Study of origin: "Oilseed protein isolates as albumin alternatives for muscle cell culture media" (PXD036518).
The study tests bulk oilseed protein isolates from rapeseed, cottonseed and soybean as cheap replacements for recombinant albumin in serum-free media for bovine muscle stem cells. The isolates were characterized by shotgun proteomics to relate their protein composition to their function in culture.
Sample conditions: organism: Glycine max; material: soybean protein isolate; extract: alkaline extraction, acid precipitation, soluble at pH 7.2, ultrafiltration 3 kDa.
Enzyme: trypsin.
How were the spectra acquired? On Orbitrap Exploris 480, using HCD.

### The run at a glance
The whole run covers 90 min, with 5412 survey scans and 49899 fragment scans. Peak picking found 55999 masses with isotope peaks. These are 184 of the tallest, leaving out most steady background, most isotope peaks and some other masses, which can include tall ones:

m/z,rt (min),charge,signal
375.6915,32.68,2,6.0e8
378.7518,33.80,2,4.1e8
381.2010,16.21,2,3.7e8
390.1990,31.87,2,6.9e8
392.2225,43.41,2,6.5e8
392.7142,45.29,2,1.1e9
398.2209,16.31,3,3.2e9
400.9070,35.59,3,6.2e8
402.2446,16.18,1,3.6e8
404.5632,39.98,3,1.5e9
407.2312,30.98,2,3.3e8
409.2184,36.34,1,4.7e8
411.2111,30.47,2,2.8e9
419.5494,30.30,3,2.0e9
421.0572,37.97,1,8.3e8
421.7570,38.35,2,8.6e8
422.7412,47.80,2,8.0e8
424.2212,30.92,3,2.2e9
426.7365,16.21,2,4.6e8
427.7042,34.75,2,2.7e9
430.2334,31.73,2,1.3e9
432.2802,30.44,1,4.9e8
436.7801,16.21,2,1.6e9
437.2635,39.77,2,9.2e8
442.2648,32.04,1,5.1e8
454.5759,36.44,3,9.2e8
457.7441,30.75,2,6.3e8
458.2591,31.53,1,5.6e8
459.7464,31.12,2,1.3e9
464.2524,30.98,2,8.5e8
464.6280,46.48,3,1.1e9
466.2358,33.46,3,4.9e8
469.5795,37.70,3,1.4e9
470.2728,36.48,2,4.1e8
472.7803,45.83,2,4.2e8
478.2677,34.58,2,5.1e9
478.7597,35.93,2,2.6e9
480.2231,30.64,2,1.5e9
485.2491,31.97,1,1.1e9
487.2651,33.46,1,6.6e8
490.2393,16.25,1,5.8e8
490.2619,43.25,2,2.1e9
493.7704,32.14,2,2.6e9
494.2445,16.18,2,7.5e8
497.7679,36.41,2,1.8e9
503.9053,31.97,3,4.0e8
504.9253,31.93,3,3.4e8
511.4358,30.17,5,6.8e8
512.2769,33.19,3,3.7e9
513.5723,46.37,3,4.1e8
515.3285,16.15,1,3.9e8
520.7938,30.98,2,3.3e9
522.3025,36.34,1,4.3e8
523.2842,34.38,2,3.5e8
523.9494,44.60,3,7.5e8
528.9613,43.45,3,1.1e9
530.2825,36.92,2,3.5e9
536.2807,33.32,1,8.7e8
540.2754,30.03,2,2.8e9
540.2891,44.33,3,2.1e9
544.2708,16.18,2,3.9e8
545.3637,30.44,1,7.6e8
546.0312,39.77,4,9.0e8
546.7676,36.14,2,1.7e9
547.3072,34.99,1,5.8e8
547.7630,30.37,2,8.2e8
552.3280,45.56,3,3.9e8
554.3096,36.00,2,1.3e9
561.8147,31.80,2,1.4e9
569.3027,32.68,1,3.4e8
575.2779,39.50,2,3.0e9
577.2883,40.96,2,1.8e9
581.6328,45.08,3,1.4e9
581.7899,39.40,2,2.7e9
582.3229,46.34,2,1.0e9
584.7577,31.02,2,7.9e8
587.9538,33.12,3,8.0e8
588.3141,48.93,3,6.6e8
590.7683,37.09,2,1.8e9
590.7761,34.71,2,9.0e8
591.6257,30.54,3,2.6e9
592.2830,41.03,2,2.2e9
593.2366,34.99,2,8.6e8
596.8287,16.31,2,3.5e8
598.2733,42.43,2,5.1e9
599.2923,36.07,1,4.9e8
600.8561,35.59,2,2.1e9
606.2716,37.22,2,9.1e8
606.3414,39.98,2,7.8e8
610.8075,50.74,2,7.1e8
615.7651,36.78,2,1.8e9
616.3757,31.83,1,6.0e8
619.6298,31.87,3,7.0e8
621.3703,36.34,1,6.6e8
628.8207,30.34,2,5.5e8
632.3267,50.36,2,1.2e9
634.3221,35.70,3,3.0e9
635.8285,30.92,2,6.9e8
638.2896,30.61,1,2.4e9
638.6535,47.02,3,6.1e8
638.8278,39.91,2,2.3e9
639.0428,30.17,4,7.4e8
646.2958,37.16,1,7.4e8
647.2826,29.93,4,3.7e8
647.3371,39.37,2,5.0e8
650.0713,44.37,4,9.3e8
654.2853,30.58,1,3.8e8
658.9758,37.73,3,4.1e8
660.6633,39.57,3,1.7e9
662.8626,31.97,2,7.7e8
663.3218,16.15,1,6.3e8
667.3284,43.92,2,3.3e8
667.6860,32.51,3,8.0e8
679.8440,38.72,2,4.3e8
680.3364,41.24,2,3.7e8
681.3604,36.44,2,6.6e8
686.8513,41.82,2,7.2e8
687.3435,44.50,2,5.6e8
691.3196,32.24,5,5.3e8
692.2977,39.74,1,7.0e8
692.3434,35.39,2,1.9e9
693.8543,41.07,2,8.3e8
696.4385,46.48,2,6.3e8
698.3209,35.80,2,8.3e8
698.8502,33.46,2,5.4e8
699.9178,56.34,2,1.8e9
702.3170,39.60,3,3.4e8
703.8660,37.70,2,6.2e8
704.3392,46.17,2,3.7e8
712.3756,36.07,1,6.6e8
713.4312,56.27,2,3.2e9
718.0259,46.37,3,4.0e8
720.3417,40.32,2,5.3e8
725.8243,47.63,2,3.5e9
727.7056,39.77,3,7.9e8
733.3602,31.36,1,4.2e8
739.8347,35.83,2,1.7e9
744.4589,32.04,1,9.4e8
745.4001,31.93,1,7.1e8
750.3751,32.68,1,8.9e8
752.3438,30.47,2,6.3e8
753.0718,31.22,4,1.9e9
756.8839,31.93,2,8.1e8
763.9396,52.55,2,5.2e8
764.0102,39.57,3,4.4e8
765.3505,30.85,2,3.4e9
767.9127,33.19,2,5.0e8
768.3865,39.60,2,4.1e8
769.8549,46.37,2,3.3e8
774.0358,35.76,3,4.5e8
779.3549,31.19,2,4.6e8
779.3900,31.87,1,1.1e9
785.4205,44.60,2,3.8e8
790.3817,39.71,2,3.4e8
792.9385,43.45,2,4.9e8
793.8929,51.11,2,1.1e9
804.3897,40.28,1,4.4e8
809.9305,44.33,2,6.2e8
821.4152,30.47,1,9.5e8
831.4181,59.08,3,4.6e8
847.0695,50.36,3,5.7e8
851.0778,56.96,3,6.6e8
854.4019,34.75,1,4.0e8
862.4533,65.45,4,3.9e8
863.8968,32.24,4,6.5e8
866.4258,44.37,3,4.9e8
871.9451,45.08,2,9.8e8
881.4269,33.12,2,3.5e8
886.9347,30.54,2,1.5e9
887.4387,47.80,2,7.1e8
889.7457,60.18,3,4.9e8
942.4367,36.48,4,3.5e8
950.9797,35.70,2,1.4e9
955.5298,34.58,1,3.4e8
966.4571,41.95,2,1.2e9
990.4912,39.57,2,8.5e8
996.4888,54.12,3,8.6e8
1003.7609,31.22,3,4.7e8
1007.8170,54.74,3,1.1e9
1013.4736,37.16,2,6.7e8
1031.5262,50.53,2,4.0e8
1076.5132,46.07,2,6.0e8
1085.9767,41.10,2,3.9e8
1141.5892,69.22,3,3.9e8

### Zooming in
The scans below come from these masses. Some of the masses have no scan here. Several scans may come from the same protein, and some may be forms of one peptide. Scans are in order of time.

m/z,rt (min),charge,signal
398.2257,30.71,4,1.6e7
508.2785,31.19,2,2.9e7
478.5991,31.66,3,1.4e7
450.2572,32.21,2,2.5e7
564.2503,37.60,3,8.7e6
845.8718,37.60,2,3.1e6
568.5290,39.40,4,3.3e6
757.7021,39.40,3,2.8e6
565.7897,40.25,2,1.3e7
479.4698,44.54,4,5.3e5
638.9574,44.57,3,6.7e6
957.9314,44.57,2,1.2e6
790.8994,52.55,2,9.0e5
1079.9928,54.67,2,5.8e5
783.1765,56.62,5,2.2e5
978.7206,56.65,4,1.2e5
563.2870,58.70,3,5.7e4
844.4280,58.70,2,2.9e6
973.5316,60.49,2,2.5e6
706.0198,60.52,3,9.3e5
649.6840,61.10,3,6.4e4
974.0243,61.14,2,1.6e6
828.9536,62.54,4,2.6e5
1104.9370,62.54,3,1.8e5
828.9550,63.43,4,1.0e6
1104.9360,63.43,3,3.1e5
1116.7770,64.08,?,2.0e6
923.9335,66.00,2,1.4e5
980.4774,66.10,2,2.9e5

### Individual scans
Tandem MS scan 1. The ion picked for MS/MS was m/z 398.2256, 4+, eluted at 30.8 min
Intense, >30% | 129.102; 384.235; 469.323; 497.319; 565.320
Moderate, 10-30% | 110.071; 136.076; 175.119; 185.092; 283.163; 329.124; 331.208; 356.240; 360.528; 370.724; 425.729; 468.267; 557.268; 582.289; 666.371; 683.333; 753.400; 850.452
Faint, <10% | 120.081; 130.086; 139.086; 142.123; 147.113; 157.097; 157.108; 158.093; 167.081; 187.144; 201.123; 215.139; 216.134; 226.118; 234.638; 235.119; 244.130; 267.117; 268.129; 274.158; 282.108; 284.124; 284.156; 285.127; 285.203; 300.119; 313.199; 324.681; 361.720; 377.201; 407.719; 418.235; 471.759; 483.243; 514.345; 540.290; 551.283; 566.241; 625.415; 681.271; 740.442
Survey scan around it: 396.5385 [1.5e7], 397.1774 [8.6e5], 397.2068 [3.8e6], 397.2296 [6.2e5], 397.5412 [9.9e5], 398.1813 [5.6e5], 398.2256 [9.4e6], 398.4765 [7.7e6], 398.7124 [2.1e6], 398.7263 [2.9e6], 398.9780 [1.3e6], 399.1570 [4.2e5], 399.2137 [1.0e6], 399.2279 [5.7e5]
Fragment annotation: 175.119 is y1+ +R; 331.208 is y3+ +GV; 468.267 is y4+ +H; 234.638 is y4++; 565.320 is y5+ +P; 283.163 is y5++; 666.371 is y6+ +T; 753.400 is y7+ +S; 377.201 is y7++; 850.452 is y8+ +P; 425.729 is y8++; 284.156 is y8+++; 483.243 is y9++ +D; 313.199 is b3+ +RGV; 384.235 is b4+ +A; 497.319 is b5+ +I; 625.415 is b6+ +K; 740.442 is b7+ +D; 370.724 is b7++; 157.108 is y1-H2O+; 158.093 is y1-NH3+; 324.681 is y6-H2O++; 361.720 is b7-H2O++; 285.203 is a3+; 356.240 is a4+; 469.323 is a5+; 129.102 is int GV-CO; 157.097 is int GV; 167.081 is int PS-H2O; 185.092 is int PS; 216.134 is int KD-CO; 235.119 is int PH; 244.130 is int KD; 282.108 is int DPS-H2O; 300.119 is int DPS; 110.071 is Imm-H
Matches:
* RGVAIKDPSTPHGVR	99%
Protein: Seed linoleate 13S-lipoxygenase-1 (LOX1.1, P08170)

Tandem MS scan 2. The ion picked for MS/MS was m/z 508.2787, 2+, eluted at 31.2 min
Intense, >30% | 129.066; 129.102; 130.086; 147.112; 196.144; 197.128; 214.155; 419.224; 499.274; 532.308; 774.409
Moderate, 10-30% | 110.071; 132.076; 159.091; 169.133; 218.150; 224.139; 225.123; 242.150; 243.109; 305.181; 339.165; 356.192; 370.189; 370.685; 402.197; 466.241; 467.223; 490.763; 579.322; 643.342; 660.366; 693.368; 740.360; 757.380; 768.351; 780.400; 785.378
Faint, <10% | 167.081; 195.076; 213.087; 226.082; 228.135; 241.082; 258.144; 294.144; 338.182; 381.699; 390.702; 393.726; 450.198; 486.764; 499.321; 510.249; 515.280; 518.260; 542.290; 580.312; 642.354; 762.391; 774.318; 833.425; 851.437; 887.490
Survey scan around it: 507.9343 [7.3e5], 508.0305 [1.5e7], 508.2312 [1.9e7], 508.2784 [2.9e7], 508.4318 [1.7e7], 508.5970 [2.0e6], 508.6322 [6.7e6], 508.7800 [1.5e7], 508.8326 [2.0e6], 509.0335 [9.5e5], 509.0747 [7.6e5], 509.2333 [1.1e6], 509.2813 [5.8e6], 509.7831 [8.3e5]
Fragment annotation: 147.112 is y1+ +K; 218.150 is y2+ +A; 305.181 is y3+ +S; 419.224 is y4+ +N; 532.308 is y5+ +L; 660.366 is y6+ +Q; 774.409 is y7+ +N; 887.490 is y8+ +I; 242.150 is b2+ +QI; 356.192 is b3+ +N; 129.102 is y1-H2O+; 130.086 is y1-NH3+; 402.197 is y4-NH3+; 515.280 is y5-NH3+; 258.144 is y5-NH3++; 642.354 is y6-H2O+; 643.342 is y6-NH3+; 757.380 is y7-NH3+; 224.139 is b2-H2O+; 225.123 is b2-NH3+; 338.182 is b3-H2O+; 339.165 is b3-NH3+; 466.241 is b4-H2O+; 467.223 is b4-NH3+; 579.322 is b5-H2O+; 580.312 is b5-NH3+; 693.368 is b6-H2O+; 780.400 is b7-H2O+; 851.437 is b8-H2O+; 214.155 is a2+; 499.274 is precursor-H2O++; 228.135 is int IN; 243.109 is int NQ
Matches:
* QINQLNSAK	99%
Protein: Seed linoleate 13S-lipoxygenase-1 (LOX1.1, P08170)

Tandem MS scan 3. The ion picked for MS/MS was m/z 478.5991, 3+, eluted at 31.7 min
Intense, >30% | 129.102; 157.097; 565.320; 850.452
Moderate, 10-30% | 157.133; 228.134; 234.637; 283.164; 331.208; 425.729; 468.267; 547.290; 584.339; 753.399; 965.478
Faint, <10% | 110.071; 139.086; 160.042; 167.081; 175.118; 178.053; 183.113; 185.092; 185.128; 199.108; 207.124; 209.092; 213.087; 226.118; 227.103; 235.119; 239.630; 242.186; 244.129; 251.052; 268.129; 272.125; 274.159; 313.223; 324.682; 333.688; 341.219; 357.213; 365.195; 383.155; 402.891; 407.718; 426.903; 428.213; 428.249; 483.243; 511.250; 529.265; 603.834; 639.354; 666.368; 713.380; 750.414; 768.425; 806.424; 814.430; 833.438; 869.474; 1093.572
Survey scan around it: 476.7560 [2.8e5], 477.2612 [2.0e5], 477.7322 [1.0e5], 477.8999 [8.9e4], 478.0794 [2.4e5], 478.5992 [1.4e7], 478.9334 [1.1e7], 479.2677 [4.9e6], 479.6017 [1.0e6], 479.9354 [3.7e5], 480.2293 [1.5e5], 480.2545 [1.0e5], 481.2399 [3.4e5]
Relative to scan 1, the neutral mass is about 156.10 Da lighter. The peaks in common include scan 1's y4++, y5+, y5++, y6+, y7+, y8+, y8++ and y9++. Moved by the same mass: that scan's b3+ to 157.097 (b2+ here), b4+ to 228.134 (b3+ here), b5+ to 341.219 (b4+ here), b7+ to 584.339 (b6+ here).
Fragment annotation: 175.118 is y1+ +R; 331.208 is y3+ +GV; 468.267 is y4+ +H; 234.637 is y4++; 565.320 is y5+ +P; 283.164 is y5++; 666.368 is y6+ +T; 333.688 is y6++; 753.399 is y7+ +S; 850.452 is y8+ +P; 425.729 is y8++; 965.478 is y9+ +D; 483.243 is y9++; 1093.572 is y10+ +K; 547.290 is y10++; 603.834 is y11++ +I; 402.891 is y11+++; 639.354 is y12++ +A; 157.097 is b2+ +GV; 228.134 is b3+ +A; 341.219 is b4+ +I; 584.339 is b6+ +KD; 768.425 is b8+ +PS; 869.474 is b9+ +T; 324.682 is y6-H2O++; 139.086 is b2-H2O+; 750.414 is b8-H2O+; 129.102 is a2+; 313.223 is a4+; 157.133 is int AI-CO; 167.081 is int PS-H2O; 185.092 is int PS; 185.128 is int AI; 199.108 is int TP; 207.124 is int PH-CO; 213.087 is int DP; 235.119 is int PH; 242.186 is int IK; 244.129 is int KD; 357.213 is int IKD; 428.213 is int KDPS; 428.249 is int AIKD; 110.071 is Imm-H
Matches:
* GVAIKDPSTPHGVR	99%
Protein: Seed linoleate 13S-lipoxygenase-1 (LOX1.1, P08170)

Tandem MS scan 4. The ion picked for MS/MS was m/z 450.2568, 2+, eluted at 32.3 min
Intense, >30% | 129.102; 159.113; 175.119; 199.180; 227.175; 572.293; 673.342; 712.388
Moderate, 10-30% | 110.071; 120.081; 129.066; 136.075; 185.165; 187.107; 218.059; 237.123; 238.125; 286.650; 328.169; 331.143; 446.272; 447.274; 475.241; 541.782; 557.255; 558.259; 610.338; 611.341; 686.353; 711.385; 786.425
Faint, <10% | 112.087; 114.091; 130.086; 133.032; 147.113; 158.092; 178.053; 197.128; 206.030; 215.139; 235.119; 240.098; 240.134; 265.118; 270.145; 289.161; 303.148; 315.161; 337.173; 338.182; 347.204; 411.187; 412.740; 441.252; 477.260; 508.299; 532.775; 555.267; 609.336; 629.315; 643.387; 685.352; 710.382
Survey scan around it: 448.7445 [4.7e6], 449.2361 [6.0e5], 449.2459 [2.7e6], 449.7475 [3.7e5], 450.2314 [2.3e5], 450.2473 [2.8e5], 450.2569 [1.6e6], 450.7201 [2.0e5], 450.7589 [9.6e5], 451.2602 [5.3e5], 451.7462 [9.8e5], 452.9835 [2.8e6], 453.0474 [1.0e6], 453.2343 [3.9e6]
Fragment annotation: 175.119 is y1+ +R; 338.182 is y2+ +Y; 475.241 is y3+ +H; 572.293 is y4+ +P; 286.650 is y4++; 673.342 is y5+ +T; 337.173 is y5++; 786.425 is y6+ +L; 227.175 is b2+ +LL; 158.092 is y1-NH3+; 555.267 is y4-NH3+; 328.169 is y5-H2O++; 199.180 is a2+; 441.252 is precursor-H2O++; 110.071 is Imm-H; 112.087 is Imm-R-NH3; 136.075 is Imm-Y
Matches:
* LLTPHYR	99%
Protein: Seed linoleate 13S-lipoxygenase-1 (LOX1.1, P08170) (or a close relative)

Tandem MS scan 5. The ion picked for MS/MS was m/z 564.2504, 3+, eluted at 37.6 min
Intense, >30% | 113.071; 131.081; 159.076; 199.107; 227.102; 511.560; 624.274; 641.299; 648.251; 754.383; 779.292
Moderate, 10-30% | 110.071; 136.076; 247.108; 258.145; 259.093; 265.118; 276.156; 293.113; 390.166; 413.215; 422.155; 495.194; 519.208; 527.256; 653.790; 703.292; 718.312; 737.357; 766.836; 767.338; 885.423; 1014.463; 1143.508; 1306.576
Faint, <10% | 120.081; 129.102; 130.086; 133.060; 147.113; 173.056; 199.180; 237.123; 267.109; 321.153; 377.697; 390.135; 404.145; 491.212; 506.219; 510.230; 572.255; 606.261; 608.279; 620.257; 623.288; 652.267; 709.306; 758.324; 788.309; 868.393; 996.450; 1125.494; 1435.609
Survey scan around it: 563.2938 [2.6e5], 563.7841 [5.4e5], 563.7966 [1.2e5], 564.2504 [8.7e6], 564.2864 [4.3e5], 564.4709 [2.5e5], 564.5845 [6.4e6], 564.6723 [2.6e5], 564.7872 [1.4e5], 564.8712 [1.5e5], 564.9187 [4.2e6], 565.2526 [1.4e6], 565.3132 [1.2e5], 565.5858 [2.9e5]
Fragment annotation: 147.113 is y1+ +K; 276.156 is y2+ +E; 413.215 is y3+ +H; 527.256 is y4+ +N; 641.299 is y5+ +N; 321.153 is y5++; 754.383 is y6+ +I; 377.697 is y6++; 885.423 is y7+ +M; 1014.463 is y8+ +E; 1143.508 is y9+ +E; 572.255 is y9++; 1306.576 is y10+ +Y; 653.790 is y10++; 1435.609 is y11+ +E; 718.312 is y11++; 766.836 is y12++ +P; 511.560 is y12+++; 159.076 is b2+ +GT; 129.102 is y1-H2O+; 130.086 is y1-NH3+; 258.145 is y2-H2O+; 510.230 is y4-NH3+; 623.288 is y5-H2O+; 624.274 is y5-NH3+; 737.357 is y6-NH3+; 868.393 is y7-NH3+; 996.450 is y8-H2O+; 1125.494 is y9-H2O+; 709.306 is y11-H2O++; 758.324 is y12-NH3++; 788.309 is b7-H2O+; 131.081 is a2+; 199.107 is int TP; 227.102 is int PE; 259.093 is int EE; 265.118 is int EY-CO; 267.109 is int HE; 293.113 is int EY; 390.135 is int EEM; 390.166 is int PEY; 404.145 is int EYE-H2O; 422.155 is int EYE; 491.212 is int TPEY; 495.194 is int NNHE; 519.208 is int PEYE; 648.251 is int PEYEE; 779.292 is int PEYEEM; 110.071 is Imm-H; 136.076 is Imm-Y; 767.338 is y12++ iso1
Matches:
* GTPEYEEMINNHEK	99%
Protein: Seed linoleate 13S-lipoxygenase-1 (LOX1.1, P08170)

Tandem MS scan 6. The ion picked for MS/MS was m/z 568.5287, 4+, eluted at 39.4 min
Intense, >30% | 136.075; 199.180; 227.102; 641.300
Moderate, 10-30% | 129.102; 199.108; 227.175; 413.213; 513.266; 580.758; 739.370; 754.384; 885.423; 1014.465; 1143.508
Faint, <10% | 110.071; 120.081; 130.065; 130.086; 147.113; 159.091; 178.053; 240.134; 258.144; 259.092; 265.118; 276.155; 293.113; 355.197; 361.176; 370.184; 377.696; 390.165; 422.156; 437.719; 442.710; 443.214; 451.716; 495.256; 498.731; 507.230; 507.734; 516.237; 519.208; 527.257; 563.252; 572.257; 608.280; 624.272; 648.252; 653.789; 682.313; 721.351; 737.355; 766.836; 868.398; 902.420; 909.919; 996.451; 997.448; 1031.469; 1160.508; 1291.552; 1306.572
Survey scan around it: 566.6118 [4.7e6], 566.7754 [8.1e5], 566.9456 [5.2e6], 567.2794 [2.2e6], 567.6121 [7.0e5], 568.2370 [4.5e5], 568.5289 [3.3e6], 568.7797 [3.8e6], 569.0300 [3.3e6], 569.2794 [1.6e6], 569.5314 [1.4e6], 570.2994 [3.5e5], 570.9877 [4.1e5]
Compared with scan 5, this peptide measures about 580.36 Da heavier. Shared peaks include scan 5's y6++, y7+, y8+, y9+, y9++, y10+, y10++ and y12++.
Fragment annotation: 147.113 is y1+ +K; 276.155 is y2+ +E; 413.213 is y3+ +H; 527.257 is y4+ +N; 641.300 is y5+ +N; 754.384 is y6+ +I; 377.696 is y6++; 885.423 is y7+ +M; 443.214 is y7++; 1014.465 is y8+ +E; 507.734 is y8++; 1143.508 is y9+ +E; 572.257 is y9++; 1306.572 is y10+ +Y; 653.789 is y10++; 766.836 is y12++ +PE; 909.919 is y15++ +KGT; 682.313 is y17+++ +PE; 227.175 is b2+ +LL; 129.102 is y1-H2O+; 130.086 is y1-NH3+; 258.144 is y2-H2O+; 624.272 is y5-NH3+; 737.355 is y6-NH3+; 868.398 is y7-NH3+; 996.451 is y8-H2O+; 997.448 is y8-NH3+; 498.731 is y8-H2O++; 563.252 is y9-H2O++; 199.180 is a2+; 199.108 is int TP; 227.102 is int PE; 259.092 is int EE; 265.118 is int EY-CO; 293.113 is int EY; 355.197 is int PEK; 390.165 is int PEY; 422.156 is int EYE; 513.266 is int PEKGT; 519.208 is int PEYE; 648.252 is int PEYEE; 110.071 is Imm-H; 136.075 is Imm-Y
Matches:
* LLPEKGTPEYEEMINNHEK	99%
Protein: Seed linoleate 13S-lipoxygenase-1 (LOX1.1, P08170)

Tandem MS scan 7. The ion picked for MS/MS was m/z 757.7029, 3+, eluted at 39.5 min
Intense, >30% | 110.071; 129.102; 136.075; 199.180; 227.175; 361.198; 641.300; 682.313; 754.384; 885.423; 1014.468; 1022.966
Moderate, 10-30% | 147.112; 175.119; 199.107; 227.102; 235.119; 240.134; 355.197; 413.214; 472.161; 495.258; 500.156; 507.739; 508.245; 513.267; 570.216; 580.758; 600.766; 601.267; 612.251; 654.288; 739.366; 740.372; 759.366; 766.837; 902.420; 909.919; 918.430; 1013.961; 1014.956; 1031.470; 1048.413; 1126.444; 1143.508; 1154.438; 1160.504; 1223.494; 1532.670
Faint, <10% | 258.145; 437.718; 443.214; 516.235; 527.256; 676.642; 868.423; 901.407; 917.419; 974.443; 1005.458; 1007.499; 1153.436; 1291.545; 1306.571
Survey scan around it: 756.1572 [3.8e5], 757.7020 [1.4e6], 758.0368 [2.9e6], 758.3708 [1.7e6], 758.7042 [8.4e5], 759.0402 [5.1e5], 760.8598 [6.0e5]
Same neutral mass as scan 6, at another charge and at about the same time. Shared peaks include that scan's y7++, y8+, y8++, y9+, y10+, y12++, y15++ and y17+++.
Fragment annotation: 147.112 is y1+ +K; 413.214 is y3+ +HE; 527.256 is y4+ +N; 641.300 is y5+ +N; 754.384 is y6+ +I; 885.423 is y7+ +M; 443.214 is y7++; 1014.468 is y8+ +E; 507.739 is y8++; 1143.508 is y9+ +E; 1306.571 is y10+ +Y; 1532.670 is y12+ +PE; 766.837 is y12++; 909.919 is y15++ +KGT; 974.443 is y16++ +E; 1022.966 is y17++ +P; 682.313 is y17+++; 227.175 is b2+ +LL; 759.366 is b13++; 129.102 is y1-H2O+; 258.145 is y2-H2O+; 901.407 is y15-NH3++; 1013.961 is y17-H2O++; 199.180 is a2+; 199.107 is int TP; 227.102 is int PE; 355.197 is int PEK; 513.267 is int PEKGT; 110.071 is Imm-H; 136.075 is Imm-Y; 508.245 is y8++ iso1
Matches:
* LLPEKGTPEYEEMINNHEK	99%
Protein: Seed linoleate 13S-lipoxygenase-1 (LOX1.1, P08170)

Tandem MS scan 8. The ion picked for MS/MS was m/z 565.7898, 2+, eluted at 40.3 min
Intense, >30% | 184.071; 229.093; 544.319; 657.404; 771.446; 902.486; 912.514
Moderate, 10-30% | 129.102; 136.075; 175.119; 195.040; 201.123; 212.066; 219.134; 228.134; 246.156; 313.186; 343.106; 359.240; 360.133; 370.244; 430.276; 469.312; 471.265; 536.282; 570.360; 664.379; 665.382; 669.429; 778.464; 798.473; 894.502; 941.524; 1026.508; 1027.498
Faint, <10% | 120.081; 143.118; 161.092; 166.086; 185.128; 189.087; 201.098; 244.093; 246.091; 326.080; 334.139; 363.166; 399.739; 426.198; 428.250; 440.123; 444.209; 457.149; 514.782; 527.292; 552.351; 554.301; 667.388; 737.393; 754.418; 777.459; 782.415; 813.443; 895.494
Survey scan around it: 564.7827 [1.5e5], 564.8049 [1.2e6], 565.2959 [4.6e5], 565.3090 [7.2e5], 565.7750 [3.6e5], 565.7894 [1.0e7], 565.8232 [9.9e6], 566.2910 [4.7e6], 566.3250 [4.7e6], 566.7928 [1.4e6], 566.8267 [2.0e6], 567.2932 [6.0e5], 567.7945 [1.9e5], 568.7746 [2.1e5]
Fragment annotation: 175.119 is y1+ +R; 246.156 is y2+ +A; 359.240 is y3+ +L; 430.276 is y4+ +A; 544.319 is y5+ +N; 657.404 is y6+ +I; 771.446 is y7+ +N; 902.486 is y8+ +M; 229.093 is b2+ +NN; 360.133 is b3+ +M; 527.292 is y5-NH3+; 754.418 is y7-NH3+; 212.066 is b2-NH3+; 343.106 is b3-NH3+; 457.149 is b4-NH3+; 201.098 is a2+; 185.128 is int AL; 228.134 is int NI; 246.091 is int NM
Matches:
* NNMNINALAR	99%
Protein: Seed linoleate 13S-lipoxygenase-1 (LOX1.1, P08170)

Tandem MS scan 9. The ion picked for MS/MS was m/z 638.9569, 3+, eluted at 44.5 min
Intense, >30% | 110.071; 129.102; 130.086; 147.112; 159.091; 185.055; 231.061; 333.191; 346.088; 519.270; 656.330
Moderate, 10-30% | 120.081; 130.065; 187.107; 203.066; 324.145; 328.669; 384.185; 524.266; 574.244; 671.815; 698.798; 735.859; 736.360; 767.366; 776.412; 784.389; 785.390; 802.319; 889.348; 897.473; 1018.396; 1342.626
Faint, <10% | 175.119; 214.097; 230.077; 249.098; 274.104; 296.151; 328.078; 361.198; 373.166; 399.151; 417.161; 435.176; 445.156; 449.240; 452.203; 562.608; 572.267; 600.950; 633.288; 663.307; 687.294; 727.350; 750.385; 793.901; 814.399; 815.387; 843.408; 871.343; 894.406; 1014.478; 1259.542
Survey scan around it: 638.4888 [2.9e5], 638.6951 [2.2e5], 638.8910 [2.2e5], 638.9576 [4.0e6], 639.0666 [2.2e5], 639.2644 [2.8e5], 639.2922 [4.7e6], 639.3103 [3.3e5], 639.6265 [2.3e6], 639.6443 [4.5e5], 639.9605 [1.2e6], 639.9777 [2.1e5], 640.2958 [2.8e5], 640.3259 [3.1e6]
Fragment annotation: 147.112 is y1+ +K; 333.191 is y2+ +W; 519.270 is y3+ +W; 656.330 is y4+ +H; 328.669 is y4++; 784.389 is y5+ +Q; 897.473 is y6+ +L; 449.240 is y6++; 1342.626 is y10+; 671.815 is y10++; 735.859 is y11++ +K; 785.390 is y12++ +V; 231.061 is b2+ +DD; 346.088 is b3+ +D; 445.156 is b4+ +V; 687.294 is b6+ +KN; 802.319 is b7+ +D; 889.348 is b8+ +S; 1018.396 is b9+ +E; 1259.542 is b11+ +LQ; 698.798 is b12++ +H; 129.102 is y1-H2O+; 130.086 is y1-NH3+; 767.366 is y5-NH3+; 384.185 is y5-NH3++; 727.350 is y11-NH3++; 328.078 is b3-H2O+; 871.343 is b8-H2O+; 203.066 is a2+; 417.161 is a4+; 633.288 is precursor-NH3+++; 230.077 is int ND; 296.151 is int HW-CO; 324.145 is int HW; 373.166 is int WW; 452.203 is int QHW; 110.071 is Imm-H; 159.091 is Imm-W; 736.360 is y11++ iso1
Matches:
* DDDVKNDSELQHWWK	99%
Protein: Seed linoleate 13S-lipoxygenase-1 (LOX1.1, P08170)

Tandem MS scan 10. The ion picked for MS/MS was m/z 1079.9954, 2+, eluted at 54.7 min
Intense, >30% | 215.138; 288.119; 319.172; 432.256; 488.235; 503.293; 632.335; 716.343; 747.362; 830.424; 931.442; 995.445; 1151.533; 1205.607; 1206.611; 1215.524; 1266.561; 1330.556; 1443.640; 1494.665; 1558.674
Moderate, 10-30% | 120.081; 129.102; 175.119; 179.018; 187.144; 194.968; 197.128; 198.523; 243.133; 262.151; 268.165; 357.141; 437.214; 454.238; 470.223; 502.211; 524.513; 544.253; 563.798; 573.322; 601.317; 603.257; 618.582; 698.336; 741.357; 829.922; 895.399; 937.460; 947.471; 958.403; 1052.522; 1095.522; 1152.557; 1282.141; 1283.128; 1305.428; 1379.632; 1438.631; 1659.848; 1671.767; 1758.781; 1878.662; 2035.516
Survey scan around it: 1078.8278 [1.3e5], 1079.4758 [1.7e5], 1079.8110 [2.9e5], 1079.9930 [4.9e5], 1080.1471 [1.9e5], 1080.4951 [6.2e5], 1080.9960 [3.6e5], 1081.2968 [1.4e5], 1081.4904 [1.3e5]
Fragment annotation: 175.119 is y1+ +R; 262.151 is y2+ +S; 319.172 is y3+ +G; 432.256 is y4+ +L; 503.293 is y5+ +A; 632.335 is y6+ +E; 747.362 is y7+ +D; 995.445 is y9+ +TM[+15.9949]; 1215.524 is y11+ +GY; 1330.556 is y12+ +D; 1443.640 is y13+ +L; 1558.674 is y14+ +D; 1758.781 is y16+ +SL; 215.138 is b2+ +IT; 488.235 is b5+ +ADS; 601.317 is b6+ +L; 716.343 is b7+ +D; 931.442 is y9-CH4SO+; 1151.533 is y11-CH4SO+; 1266.561 is y12-CH4SO+; 1494.665 is y14-CH4SO+; 197.128 is b2-H2O+; 268.165 is b3-H2O+; 470.223 is b5-H2O+; 698.336 is b7-H2O+; 187.144 is a2+; 573.322 is a6+; 288.119 is int TAD
Matches:
* ITADSLDLDGYTM[+15.9949]DEALGSR	99%
Protein: Seed linoleate 13S-lipoxygenase-1 (LOX1.1, P08170)

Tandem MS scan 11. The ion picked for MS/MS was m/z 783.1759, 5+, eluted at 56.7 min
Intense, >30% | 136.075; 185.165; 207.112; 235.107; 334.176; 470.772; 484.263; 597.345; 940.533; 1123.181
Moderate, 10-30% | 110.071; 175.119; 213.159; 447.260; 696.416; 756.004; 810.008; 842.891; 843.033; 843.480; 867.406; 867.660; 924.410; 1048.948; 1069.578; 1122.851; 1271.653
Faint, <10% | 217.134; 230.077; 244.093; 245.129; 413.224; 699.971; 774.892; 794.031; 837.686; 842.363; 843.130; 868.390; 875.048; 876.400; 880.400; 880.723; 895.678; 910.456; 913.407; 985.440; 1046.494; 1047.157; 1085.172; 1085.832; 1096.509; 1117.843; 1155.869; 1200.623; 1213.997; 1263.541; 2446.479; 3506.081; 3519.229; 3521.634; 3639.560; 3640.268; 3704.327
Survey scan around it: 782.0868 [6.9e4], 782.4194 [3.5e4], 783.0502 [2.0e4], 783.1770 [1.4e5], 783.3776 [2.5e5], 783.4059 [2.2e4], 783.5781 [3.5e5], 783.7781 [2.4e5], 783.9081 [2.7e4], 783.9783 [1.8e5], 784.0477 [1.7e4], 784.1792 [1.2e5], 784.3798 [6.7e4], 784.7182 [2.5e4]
Fragment annotation: 175.119 is y1+ +R; 413.224 is y3+ +TH; 207.112 is y3++; 484.263 is y4+ +A; 597.345 is y5+ +I; 696.416 is y6+ +V; 843.480 is y7+ +F; 940.533 is y8+ +P; 470.772 is y8++; 1069.578 is y9+ +E; 1200.623 is y10+ +M; 1271.653 is y11+ +A; 1046.494 is y26+++; 1122.851 is y28+++ +ND; 1155.869 is y29+++ +V; 235.107 is b2+ +AY; 334.176 is b3+ +V; 447.260 is b4+ +I; 185.165 is int VI-CO; 213.159 is int VI; 217.134 is int PF-CO; 230.077 is int ND; 245.129 is int PF; 110.071 is Imm-H; 136.075 is Imm-Y; 1123.181 is y28+++ iso1
Matches:
* AYVIVNDSC[+57.0215]YHQLMSHWLNTHAAMEPFVIATHR	90%
Protein: Seed linoleate 13S-lipoxygenase-1 (LOX1.1, P08170)

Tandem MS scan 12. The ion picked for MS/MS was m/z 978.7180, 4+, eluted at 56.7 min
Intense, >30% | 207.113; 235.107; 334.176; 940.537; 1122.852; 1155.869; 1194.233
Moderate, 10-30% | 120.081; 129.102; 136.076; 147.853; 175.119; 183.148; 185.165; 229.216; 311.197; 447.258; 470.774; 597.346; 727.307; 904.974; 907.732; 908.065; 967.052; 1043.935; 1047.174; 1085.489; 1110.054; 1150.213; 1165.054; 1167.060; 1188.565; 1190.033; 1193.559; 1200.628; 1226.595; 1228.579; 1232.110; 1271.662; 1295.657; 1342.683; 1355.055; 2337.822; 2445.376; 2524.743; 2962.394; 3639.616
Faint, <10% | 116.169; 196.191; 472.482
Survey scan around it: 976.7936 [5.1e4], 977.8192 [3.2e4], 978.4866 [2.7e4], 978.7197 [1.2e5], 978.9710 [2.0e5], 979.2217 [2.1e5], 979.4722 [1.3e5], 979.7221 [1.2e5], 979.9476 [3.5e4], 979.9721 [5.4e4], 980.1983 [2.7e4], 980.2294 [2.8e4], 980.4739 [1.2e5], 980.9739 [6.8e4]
The same neutral mass as scan 11, in a different charge state and at about the same time. Shared peaks include scan 11's y3++, y5+, y8+, y8++, y10+, y11+, y28+++ and y29+++.
Fragment annotation: 175.119 is y1+ +R; 207.113 is y3++ +TH; 597.346 is y5+ +IA; 940.537 is y8+ +PFV; 470.774 is y8++; 1200.628 is y10+ +ME; 1271.662 is y11+ +A; 1342.683 is y12+ +A; 1295.657 is y22++; 1122.852 is y28+++; 1155.869 is y29+++ +V; 1193.559 is y30+++ +I; 1226.595 is y31+++ +V; 235.107 is b2+ +AY; 334.176 is b3+ +V; 447.258 is b4+ +I; 120.081 is Imm-F; 136.076 is Imm-Y
Matches:
* AYVIVNDSC[+57.0215]YHQLMSHWLNTHAAMEPFVIATHR	90%
Protein: Seed linoleate 13S-lipoxygenase-1 (LOX1.1, P08170)

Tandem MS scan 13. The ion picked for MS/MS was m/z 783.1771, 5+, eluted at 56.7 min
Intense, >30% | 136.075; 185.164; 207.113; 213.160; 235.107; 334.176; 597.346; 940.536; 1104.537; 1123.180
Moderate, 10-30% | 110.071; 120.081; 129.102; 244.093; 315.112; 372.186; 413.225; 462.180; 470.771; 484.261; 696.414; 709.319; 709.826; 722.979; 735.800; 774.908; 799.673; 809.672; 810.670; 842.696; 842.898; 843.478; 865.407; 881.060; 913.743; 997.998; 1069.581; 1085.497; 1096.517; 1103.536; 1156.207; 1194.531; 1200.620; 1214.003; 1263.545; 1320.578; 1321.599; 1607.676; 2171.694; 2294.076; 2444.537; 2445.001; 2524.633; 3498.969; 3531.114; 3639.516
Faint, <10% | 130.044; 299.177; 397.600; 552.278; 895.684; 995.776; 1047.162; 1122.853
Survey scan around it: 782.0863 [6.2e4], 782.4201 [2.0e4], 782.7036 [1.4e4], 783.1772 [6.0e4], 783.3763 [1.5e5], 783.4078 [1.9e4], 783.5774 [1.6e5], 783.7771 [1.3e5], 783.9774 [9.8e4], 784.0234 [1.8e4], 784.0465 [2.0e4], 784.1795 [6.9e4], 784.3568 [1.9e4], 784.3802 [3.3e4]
The same precursor as scan 11 and at about the same time. Shared peaks include scan 11's y5+, y6+, y7+, y8+, y8++, y9+, y10+ and y28+++.
Fragment annotation: 413.225 is y3+ +THR; 484.261 is y4+ +A; 597.346 is y5+ +I; 299.177 is y5++; 696.414 is y6+ +V; 843.478 is y7+ +F; 940.536 is y8+ +P; 470.771 is y8++; 1069.581 is y9+ +E; 1200.620 is y10+ +M; 1122.853 is y28+++; 235.107 is b2+ +AY; 334.176 is b3+ +V; 185.164 is int VI-CO; 213.160 is int VI; 110.071 is Imm-H; 120.081 is Imm-F; 136.075 is Imm-Y; 1123.180 is y28+++ iso1
Matches:
* AYVIVNDSC[+57.0215]YHQLMSHWLNTHAAMEPFVIATHR	90%
Protein: Seed linoleate 13S-lipoxygenase-1 (LOX1.1, P08170)

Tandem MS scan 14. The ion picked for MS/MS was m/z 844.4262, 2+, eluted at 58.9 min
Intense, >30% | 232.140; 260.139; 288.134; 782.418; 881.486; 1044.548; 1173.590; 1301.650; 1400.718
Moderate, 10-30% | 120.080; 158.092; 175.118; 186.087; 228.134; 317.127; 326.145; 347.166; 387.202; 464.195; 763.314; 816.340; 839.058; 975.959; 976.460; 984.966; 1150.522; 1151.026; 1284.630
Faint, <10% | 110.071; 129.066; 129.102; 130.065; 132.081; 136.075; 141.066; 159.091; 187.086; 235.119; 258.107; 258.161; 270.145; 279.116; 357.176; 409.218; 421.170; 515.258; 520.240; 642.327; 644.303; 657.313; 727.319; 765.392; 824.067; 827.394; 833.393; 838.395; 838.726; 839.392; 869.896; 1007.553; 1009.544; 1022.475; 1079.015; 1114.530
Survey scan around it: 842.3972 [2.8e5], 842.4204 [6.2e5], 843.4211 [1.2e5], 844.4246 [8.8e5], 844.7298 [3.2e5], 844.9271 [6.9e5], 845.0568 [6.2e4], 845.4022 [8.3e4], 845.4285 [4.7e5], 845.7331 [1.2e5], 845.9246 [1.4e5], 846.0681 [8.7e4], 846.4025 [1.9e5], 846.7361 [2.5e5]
Fragment annotation: 175.118 is y1+ +R; 409.218 is y3+ +YA; 782.418 is y6+ +PLY; 881.486 is y7+ +V; 1044.548 is y8+ +Y; 1173.590 is y9+ +E; 1301.650 is y10+ +Q; 1400.718 is y11+ +V; 288.134 is b2+ +TW; 387.202 is b3+ +V; 515.258 is b4+ +Q; 644.303 is b5+ +E; 158.092 is y1-NH3+; 765.392 is y6-NH3+; 1284.630 is y10-NH3+; 642.327 is y10-H2O++; 260.139 is a2+; 228.134 is int VQ; 258.107 is int QE; 357.176 is int VQE; 421.170 is int QEY; 520.240 is int VQEY; 136.075 is Imm-Y; 159.091 is Imm-W
Matches:
* TWVQEYVPLYYAR	99%
Protein: Seed linoleate 13S-lipoxygenase-1 (LOX1.1, P08170)

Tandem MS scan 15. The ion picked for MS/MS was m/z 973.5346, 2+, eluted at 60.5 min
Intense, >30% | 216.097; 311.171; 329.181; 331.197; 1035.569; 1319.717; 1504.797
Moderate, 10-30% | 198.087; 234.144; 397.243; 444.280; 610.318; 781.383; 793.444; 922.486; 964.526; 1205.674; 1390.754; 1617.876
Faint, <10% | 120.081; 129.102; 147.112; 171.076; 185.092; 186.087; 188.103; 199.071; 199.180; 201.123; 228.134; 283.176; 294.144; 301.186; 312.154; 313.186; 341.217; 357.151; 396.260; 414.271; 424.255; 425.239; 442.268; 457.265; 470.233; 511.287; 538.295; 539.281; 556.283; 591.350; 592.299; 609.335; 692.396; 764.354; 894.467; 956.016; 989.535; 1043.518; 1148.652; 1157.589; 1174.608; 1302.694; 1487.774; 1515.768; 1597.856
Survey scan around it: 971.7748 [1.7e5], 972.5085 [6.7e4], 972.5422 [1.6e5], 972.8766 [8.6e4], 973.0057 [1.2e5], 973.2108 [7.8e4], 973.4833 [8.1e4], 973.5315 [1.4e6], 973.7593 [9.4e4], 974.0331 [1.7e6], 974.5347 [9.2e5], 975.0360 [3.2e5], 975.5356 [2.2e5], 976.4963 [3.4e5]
Fragment annotation: 147.112 is y1+ +K; 234.144 is y2+ +S; 331.197 is y3+ +P; 444.280 is y4+ +L; 591.350 is y5+ +F; 692.396 is y6+ +T; 793.444 is y7+ +T; 922.486 is y8+ +E; 1035.569 is y9+ +I; 1148.652 is y10+ +I; 1205.674 is y11+ +G; 1319.717 is y12+ +N; 1390.754 is y13+ +A; 1504.797 is y14+ +N; 1617.876 is y15+ +I; 216.097 is b2+ +QS; 329.181 is b3+ +L; 442.268 is b4+ +I; 129.102 is y1-H2O+; 313.186 is y3-H2O+; 1302.694 is y12-NH3+; 1487.774 is y14-NH3+; 198.087 is b2-H2O+; 199.071 is b2-NH3+; 311.171 is b3-H2O+; 312.154 is b3-NH3+; 424.255 is b4-H2O+; 425.239 is b4-NH3+; 538.295 is b5-H2O+; 539.281 is b5-NH3+; 609.335 is b6-H2O+; 610.318 is b6-NH3+; 781.383 is b8-NH3+; 894.467 is b9-NH3+; 1597.856 is b15-H2O+; 188.103 is a2+; 301.186 is a3+; 414.271 is a4+; 964.526 is precursor-H2O++; 185.092 is int PS; 186.087 is int NA; 201.123 is int SL; 228.134 is int IN; 341.217 is int LIN; 357.151 is int NANG; 457.265 is int IIET; 120.081 is Imm-F
Matches:
* QSLINANGIIETTFLPSK	99%
Protein: Seed linoleate 13S-lipoxygenase-1 (LOX1.1, P08170)

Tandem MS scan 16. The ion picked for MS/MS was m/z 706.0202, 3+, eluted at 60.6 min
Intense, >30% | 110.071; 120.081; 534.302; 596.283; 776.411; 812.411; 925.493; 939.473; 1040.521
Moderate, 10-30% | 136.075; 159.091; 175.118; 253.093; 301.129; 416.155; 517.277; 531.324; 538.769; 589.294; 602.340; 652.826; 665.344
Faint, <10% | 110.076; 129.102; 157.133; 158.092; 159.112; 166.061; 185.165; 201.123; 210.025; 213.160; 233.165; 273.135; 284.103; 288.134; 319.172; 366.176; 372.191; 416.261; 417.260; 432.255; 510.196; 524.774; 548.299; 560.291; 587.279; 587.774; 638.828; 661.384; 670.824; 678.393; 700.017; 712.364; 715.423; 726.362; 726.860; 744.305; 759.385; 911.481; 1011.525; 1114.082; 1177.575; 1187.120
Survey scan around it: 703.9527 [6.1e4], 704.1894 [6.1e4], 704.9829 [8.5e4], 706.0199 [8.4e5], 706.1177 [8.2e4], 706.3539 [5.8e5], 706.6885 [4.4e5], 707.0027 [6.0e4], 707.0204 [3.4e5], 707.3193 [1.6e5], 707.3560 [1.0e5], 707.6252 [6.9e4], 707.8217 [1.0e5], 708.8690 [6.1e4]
Fragment annotation: 175.118 is y1+ +R; 534.302 is y4+ +PYV; 665.344 is y5+ +M; 812.411 is y6+ +F; 925.493 is y7+ +I; 1040.521 is y8+ +D; 1177.575 is y9+ +H; 589.294 is y9++; 670.824 is y10++ +Y; 417.260 is b3+ +RLF; 548.299 is b4+ +M; 661.384 is b5+ +L; 776.411 is b6+ +D; 939.473 is b7+ +Y; 538.769 is b8++ +H; 596.283 is b9++ +D; 652.826 is b10++ +I; 726.362 is b11++ +F; 158.092 is y1-NH3+; 517.277 is y4-NH3+; 759.385 is b6-NH3+; 587.279 is b9-H2O++; 587.774 is b9-NH3++; 911.481 is a7+; 700.017 is precursor-H2O+++; 253.093 is int HD; 273.135 is int YH-CO; 301.129 is int YH; 366.176 is int HDI; 416.155 is int DYH; 110.071 is Imm-H; 120.081 is Imm-F; 136.075 is Imm-Y; 726.860 is b11++ iso1
Matches:
* RLFMLDYHDIFMPYVR	99%
Protein: Seed linoleate 13S-lipoxygenase-1 (LOX1.1, P08170)

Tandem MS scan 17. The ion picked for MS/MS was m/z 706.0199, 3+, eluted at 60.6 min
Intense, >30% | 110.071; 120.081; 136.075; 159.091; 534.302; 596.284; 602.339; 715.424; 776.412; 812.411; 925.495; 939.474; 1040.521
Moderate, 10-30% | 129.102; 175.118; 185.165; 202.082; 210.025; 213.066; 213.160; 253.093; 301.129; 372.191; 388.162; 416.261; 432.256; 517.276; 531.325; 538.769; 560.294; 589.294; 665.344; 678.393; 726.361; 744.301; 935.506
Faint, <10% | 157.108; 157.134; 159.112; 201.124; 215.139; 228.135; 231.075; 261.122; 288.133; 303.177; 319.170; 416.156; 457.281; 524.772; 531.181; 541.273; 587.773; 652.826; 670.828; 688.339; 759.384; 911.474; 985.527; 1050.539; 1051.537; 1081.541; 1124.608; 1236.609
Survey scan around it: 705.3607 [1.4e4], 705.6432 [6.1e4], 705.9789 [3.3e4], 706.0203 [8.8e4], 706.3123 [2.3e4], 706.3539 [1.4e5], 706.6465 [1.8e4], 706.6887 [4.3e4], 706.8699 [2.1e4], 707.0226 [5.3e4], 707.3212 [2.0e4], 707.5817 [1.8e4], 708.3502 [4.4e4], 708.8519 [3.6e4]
Same precursor as scan 16 and at about the same time. Recurring here: that scan's y1+, y4+, y5+, y6+, y7+, y8+, y9++ and y10++.
Fragment annotation: 175.118 is y1+ +R; 534.302 is y4+ +PYV; 665.344 is y5+ +M; 812.411 is y6+ +F; 925.495 is y7+ +I; 1040.521 is y8+ +D; 589.294 is y9++ +H; 670.828 is y10++ +Y; 776.412 is b6+; 939.474 is b7+ +Y; 538.769 is b8++ +H; 596.284 is b9++ +D; 652.826 is b10++ +I; 726.361 is b11++ +F; 157.108 is y1-H2O+; 517.276 is y4-NH3+; 759.384 is b6-NH3+; 587.773 is b9-NH3++; 911.474 is a7+; 253.093 is int HD; 261.122 is int PY; 301.129 is int YH; 416.156 is int DYH; 531.181 is int DYHD; 110.071 is Imm-H; 120.081 is Imm-F; 136.075 is Imm-Y
Matches:
* RLFMLDYHDIFMPYVR	99%
Protein: Seed linoleate 13S-lipoxygenase-1 (LOX1.1, P08170)

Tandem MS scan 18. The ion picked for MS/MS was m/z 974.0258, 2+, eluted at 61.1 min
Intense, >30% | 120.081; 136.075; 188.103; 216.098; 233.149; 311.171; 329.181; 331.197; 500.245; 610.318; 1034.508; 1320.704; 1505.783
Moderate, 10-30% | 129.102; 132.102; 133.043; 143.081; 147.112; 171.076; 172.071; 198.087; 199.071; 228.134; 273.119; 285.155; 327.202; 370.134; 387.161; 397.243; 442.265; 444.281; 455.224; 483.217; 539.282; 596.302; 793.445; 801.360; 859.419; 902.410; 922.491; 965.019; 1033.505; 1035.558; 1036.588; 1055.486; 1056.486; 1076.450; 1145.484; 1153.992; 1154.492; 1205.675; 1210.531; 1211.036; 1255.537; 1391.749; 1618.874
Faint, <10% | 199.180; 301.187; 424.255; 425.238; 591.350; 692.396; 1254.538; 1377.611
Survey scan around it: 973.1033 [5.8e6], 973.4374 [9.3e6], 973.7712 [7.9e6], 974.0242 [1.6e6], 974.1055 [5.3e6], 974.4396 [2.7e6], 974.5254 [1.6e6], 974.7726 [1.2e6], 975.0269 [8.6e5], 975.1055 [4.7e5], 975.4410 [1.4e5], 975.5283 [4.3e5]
Against scan 15, the neutral mass is about 0.98 Da heavier. Shared peaks include scan 15's y1+, y3+, y4+, y5+, y6+, y7+, y8+ and y11+. Moved by the same mass: scan 15's y12+ to 1320.704, y13+ to 1391.749, y14+ to 1505.783, y15+ to 1618.874.
Fragment annotation: 147.112 is y1+ +K; 331.197 is y3+ +PS; 444.281 is y4+ +L; 591.350 is y5+ +F; 692.396 is y6+ +T; 793.445 is y7+ +T; 922.491 is y8+ +E; 1205.675 is y11+ +GII; 1320.704 is y12+ +N[+0.9840]; 1391.749 is y13+ +A; 1505.783 is y14+ +N; 1618.874 is y15+ +I; 216.098 is b2+ +QS; 329.181 is b3+ +L; 442.265 is b4+ +I; 129.102 is y1-H2O+; 198.087 is b2-H2O+; 199.071 is b2-NH3+; 311.171 is b3-H2O+; 424.255 is b4-H2O+; 425.238 is b4-NH3+; 539.282 is b5-NH3+; 610.318 is b6-NH3+; 188.103 is a2+; 301.187 is a3+; 965.019 is precursor-H2O++; 228.134 is int IN; 120.081 is Imm-F
Matches:
* QSLINAN[+0.9840]GIIETTFLPSK	99%
Protein: Seed linoleate 13S-lipoxygenase-1 (LOX1.1, P08170)

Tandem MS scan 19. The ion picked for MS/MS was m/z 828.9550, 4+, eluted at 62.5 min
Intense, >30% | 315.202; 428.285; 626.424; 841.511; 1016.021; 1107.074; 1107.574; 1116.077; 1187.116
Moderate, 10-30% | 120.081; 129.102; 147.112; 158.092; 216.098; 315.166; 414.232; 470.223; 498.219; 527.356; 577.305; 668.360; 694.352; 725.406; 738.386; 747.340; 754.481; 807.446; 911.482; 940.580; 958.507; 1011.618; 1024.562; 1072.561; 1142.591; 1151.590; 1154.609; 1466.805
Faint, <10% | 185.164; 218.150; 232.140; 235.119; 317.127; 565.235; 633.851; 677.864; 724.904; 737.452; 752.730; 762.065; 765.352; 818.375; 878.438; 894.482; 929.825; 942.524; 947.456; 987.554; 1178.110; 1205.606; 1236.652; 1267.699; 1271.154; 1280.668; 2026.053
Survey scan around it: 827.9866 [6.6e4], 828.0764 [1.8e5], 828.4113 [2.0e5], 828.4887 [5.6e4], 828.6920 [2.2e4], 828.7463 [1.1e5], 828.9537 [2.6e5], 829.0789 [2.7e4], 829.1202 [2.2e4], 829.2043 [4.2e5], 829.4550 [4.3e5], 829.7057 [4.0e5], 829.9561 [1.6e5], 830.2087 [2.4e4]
Fragment annotation: 147.112 is y1+ +K; 218.150 is y2+ +A; 315.202 is y3+ +P; 428.285 is y4+ +L; 527.356 is y5+ +V; 626.424 is y6+ +V; 754.481 is y7+ +Q; 841.511 is y8+ +S; 940.580 is y9+ +V; 1011.618 is y10+ +A; 911.482 is b9+; 1024.562 is b10+ +I; 577.305 is b11++ +E; 633.851 is b12++ +L; 1466.805 is b14+ +SL; 894.482 is b17++ +PHS; 958.507 is b19++ +AG; 1016.021 is b20++ +D; 1072.561 is b21++ +L; 1116.077 is b22++ +S; 1151.590 is b23++ +A; 1187.116 is b24++ +A; 1236.652 is b25++ +V; 129.102 is y1-H2O+; 737.452 is y7-NH3+; 498.219 is b5-H2O+; 668.360 is b13-H2O++; 724.904 is b14-H2O++; 1107.074 is b22-H2O++; 1107.574 is b22-NH3++; 1142.591 is b23-H2O++; 1178.110 is b24-H2O++; 1271.154 is b26-H2O++; 216.098 is int SQ; 235.119 is int PH; 315.166 is int VSQ; 414.232 is int VSQV; 565.235 is int PHSAGD; 725.406 is b14-H2O++ iso1
Matches:
* EDGTLKPVAIELSLPHSAGDLSAAVSQVVLPAK	99%
Protein: Seed linoleate 13S-lipoxygenase-1 (LOX1.1, P08170)

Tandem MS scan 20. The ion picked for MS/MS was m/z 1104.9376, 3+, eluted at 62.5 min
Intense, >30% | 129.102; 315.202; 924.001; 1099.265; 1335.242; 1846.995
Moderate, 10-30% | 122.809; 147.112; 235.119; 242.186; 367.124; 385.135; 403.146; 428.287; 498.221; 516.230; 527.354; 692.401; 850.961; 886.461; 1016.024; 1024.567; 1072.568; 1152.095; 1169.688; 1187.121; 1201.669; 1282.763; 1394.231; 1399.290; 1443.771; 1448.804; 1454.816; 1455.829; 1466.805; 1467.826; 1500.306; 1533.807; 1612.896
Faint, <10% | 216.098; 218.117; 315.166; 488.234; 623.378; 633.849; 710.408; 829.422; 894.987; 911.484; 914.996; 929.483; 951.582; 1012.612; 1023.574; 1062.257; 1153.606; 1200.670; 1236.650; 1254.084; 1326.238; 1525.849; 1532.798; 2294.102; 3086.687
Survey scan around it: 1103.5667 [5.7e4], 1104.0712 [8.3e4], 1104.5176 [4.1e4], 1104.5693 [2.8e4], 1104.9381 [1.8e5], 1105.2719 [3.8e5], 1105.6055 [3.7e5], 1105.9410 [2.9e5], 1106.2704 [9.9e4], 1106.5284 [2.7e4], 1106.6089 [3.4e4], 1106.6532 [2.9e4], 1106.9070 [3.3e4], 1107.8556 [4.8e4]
The same neutral mass as scan 19, at another charge and at about the same time. Recurring here: scan 19's b20++, b21++, b24++, b25++, y1+, y3+, y4+ and y5+.
Fragment annotation: 147.112 is y1+ +K; 315.202 is y3+ +PA; 428.287 is y4+ +L; 527.354 is y5+ +V; 1169.688 is y12+; 1282.763 is y13+ +L; 1454.816 is y15+ +GD; 1525.849 is y16+ +A; 1612.896 is y17+ +S; 1846.995 is y19+ +PH; 924.001 is y19++; 1201.669 is y24++; 1335.242 is y27++ +PVA; 1399.290 is y28++ +K; 1455.829 is y29++ +L; 1023.574 is y31+++ +GT; 403.146 is b4+; 516.230 is b5+ +L; 911.484 is b9+; 1024.567 is b10+ +I; 1153.606 is b11+ +E; 633.849 is b12++ +L; 1466.805 is b14+ +SL; 850.961 is b16++ +PH; 1016.024 is b20++; 1072.568 is b21++ +L; 1187.121 is b24++ +SAA; 1236.650 is b25++ +V; 129.102 is y1-H2O+; 914.996 is y19-H2O++; 1326.238 is y27-H2O++; 385.135 is b4-H2O+; 498.221 is b5-H2O+; 1448.804 is b14-H2O+; 488.234 is a5+; 1099.265 is precursor-NH3+++; 216.098 is int SQ; 235.119 is int PH; 242.186 is int LK; 315.166 is int VSQ; 623.378 is int PVAIEL
Matches:
* EDGTLKPVAIELSLPHSAGDLSAAVSQVVLPAK	99%
Protein: Seed linoleate 13S-lipoxygenase-1 (LOX1.1, P08170)

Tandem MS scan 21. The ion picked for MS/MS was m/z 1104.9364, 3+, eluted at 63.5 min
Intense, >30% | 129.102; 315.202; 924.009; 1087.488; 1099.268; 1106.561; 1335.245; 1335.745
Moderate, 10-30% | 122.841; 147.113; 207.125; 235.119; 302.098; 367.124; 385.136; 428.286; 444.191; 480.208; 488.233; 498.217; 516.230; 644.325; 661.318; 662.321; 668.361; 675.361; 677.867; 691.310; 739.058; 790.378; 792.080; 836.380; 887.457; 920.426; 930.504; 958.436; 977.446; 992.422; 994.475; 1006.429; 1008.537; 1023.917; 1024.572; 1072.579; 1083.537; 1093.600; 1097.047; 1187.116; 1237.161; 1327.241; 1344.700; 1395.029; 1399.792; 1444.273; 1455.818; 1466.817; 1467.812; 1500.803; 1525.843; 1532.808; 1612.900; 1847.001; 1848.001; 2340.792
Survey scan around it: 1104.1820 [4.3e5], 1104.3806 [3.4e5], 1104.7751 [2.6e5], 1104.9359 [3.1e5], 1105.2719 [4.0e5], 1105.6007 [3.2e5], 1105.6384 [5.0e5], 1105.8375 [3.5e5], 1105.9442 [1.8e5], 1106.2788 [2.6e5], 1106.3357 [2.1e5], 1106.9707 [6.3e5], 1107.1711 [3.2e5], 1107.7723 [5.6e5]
The same neutral mass as scan 19, at another charge. The peaks in common include scan 19's b10+, b14+, b24++, y1+, y3+ and y4+.
Fragment annotation: 147.113 is y1+ +K; 315.202 is y3+ +PA; 428.286 is y4+ +L; 1525.843 is y16+; 1612.900 is y17+ +S; 1847.001 is y19+ +PH; 924.009 is y19++; 1335.245 is y27++; 302.098 is b3+ +EDG; 516.230 is b5+ +TL; 644.325 is b6+ +K; 1024.572 is b10+; 1466.817 is b14+; 1187.116 is b24++; 129.102 is y1-H2O+; 385.136 is b4-H2O+; 498.217 is b5-H2O+; 668.361 is b13-H2O++; 488.233 is a5+; 1099.268 is precursor-NH3+++; 1335.745 is y27++ iso1; 1467.812 is b14+ iso1; 1848.001 is y19+ iso1
Matches:
* EDGTLKPVAIELSLPHSAGDLSAAVSQVVLPAK	90%
Protein: Seed linoleate 13S-lipoxygenase-1 (LOX1.1, P08170)

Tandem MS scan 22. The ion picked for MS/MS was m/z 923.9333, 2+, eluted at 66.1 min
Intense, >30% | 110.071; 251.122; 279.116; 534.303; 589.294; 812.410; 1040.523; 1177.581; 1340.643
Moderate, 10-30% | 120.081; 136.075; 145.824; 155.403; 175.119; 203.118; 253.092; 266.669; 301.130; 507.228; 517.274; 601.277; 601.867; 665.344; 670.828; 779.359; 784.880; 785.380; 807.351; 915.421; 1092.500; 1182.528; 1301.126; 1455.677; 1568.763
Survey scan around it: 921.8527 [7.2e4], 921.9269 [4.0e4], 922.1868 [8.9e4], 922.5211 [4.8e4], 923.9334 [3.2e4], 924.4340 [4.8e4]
Relative to scan 17, this peptide measures about 269.19 Da lighter. Shared peaks include that scan's y1+, y4+, y5+, y6+, y8+, y9++ and y10++. Moved by the same mass: that scan's b6+ to 507.228 (b4+ here).
Fragment annotation: 175.119 is y1+ +R; 534.303 is y4+ +PYV; 665.344 is y5+ +M; 812.410 is y6+ +F; 1040.523 is y8+ +DI; 1177.581 is y9+ +H; 589.294 is y9++; 1340.643 is y10+ +Y; 670.828 is y10++; 1455.677 is y11+ +D; 1568.763 is y12+ +L; 784.880 is y12++; 279.116 is b2+ +FM; 507.228 is b4+ +LD; 807.351 is b6+ +YH; 1182.528 is b9+ +DIF; 517.274 is y4-NH3+; 251.122 is a2+; 779.359 is a6+; 915.421 is precursor-NH3++; 253.092 is int HD; 301.130 is int YH; 110.071 is Imm-H; 120.081 is Imm-F; 136.075 is Imm-Y; 785.380 is y12++ iso1
Matches:
* FMLDYHDIFMPYVR	99%
Protein: Seed linoleate 13S-lipoxygenase-1 (LOX1.1, P08170)

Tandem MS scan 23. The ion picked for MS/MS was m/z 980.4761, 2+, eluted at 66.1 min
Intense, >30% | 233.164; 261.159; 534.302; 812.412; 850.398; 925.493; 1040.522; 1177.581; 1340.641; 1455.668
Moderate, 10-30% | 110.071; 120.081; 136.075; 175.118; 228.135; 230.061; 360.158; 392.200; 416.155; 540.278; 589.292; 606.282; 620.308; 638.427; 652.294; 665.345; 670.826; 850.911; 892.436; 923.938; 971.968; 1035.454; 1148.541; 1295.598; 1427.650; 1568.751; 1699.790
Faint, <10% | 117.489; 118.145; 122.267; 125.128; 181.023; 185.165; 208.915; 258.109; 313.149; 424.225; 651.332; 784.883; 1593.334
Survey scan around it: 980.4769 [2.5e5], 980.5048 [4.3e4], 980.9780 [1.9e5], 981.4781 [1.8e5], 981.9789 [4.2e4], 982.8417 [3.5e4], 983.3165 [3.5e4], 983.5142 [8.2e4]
Relative to scan 22, the neutral mass is about 113.09 Da heavier. Recurring here: that scan's y8+, y9+, y9++, y10+, y10++, y11+, y12+ and y12++. Shifted by that mass: that scan's b2+ to 392.200 (b3+ here), b4+ to 620.308 (b5+ here), b9+ to 1295.598 (b10+ here).
Fragment annotation: 175.118 is y1+ +R; 534.302 is y4+ +PYV; 665.345 is y5+ +M; 812.412 is y6+ +F; 925.493 is y7+ +I; 1040.522 is y8+ +D; 1177.581 is y9+ +H; 589.292 is y9++; 1340.641 is y10+ +Y; 670.826 is y10++; 1455.668 is y11+ +D; 1568.751 is y12+ +L; 784.883 is y12++; 1699.790 is y13+ +M; 850.398 is y13++; 923.938 is y14++ +F; 261.159 is b2+ +LF; 392.200 is b3+ +M; 620.308 is b5+ +LD; 1035.454 is b8+ +YHD; 1148.541 is b9+ +I; 1295.598 is b10+ +F; 233.164 is a2+; 971.968 is precursor-NH3++; 360.158 is int MLD; 416.155 is int DYH; 110.071 is Imm-H; 120.081 is Imm-F; 136.075 is Imm-Y
Matches:
* LFMLDYHDIFMPYVR	99%
Protein: Seed linoleate 13S-lipoxygenase-1 (LOX1.1, P08170)

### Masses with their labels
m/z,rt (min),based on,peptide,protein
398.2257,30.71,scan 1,RGVAIKDPSTPHGVR,LOX1.1
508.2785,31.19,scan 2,QINQLNSAK,LOX1.1
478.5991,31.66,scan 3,GVAIKDPSTPHGVR,LOX1.1
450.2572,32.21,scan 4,LLTPHYR,LOX1.1 (or a close relative)
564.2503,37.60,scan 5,GTPEYEEMINNHEK,LOX1.1
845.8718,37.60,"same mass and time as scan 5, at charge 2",GTPEYEEMINNHEK,LOX1.1
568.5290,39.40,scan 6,LLPEKGTPEYEEMINNHEK,LOX1.1
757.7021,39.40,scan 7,LLPEKGTPEYEEMINNHEK,LOX1.1
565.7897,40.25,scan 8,NNMNINALAR,LOX1.1
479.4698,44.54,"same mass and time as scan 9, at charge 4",DDDVKNDSELQHWWK,LOX1.1
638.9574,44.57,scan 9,DDDVKNDSELQHWWK,LOX1.1
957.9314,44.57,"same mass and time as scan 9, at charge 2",DDDVKNDSELQHWWK,LOX1.1
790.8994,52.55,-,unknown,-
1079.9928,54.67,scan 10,ITADSLDLDGYTM[+15.9949]DEALGSR,LOX1.1
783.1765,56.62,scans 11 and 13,AYVIVNDSC[+57.0215]YHQLMSHWLNTHAAMEPFVIATHR,LOX1.1
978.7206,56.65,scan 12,AYVIVNDSC[+57.0215]YHQLMSHWLNTHAAMEPFVIATHR,LOX1.1
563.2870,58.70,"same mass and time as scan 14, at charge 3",TWVQEYVPLYYAR,LOX1.1
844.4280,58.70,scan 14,TWVQEYVPLYYAR,LOX1.1
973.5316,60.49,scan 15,QSLINANGIIETTFLPSK,LOX1.1
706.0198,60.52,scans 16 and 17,RLFMLDYHDIFMPYVR,LOX1.1
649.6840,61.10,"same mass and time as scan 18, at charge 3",QSLINAN[+0.9840]GIIETTFLPSK,LOX1.1
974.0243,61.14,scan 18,QSLINAN[+0.9840]GIIETTFLPSK,LOX1.1
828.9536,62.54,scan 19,EDGTLKPVAIELSLPHSAGDLSAAVSQVVLPAK,LOX1.1
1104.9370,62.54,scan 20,EDGTLKPVAIELSLPHSAGDLSAAVSQVVLPAK,LOX1.1
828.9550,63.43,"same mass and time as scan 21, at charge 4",EDGTLKPVAIELSLPHSAGDLSAAVSQVVLPAK,LOX1.1
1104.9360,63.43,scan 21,EDGTLKPVAIELSLPHSAGDLSAAVSQVVLPAK,LOX1.1
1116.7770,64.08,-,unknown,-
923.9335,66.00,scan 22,FMLDYHDIFMPYVR,LOX1.1
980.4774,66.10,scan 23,LFMLDYHDIFMPYVR,LOX1.1

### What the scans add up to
- Scans 1, 2, 3, 4, 5, 6, 7, 8, 9, 10, 11, 12, 13, 14, 15, 16, 17, 18, 19, 20, 21, 22 and 23: 16 peptides of Seed linoleate 13S-lipoxygenase-1 (LOX1.1, P08170). These scans cover residues 383-427, 439-471, 484-516, 527-561, 588-602, 623-650 and 714-732 of its 839 residues. 1 of the peptides could also come from a close relative.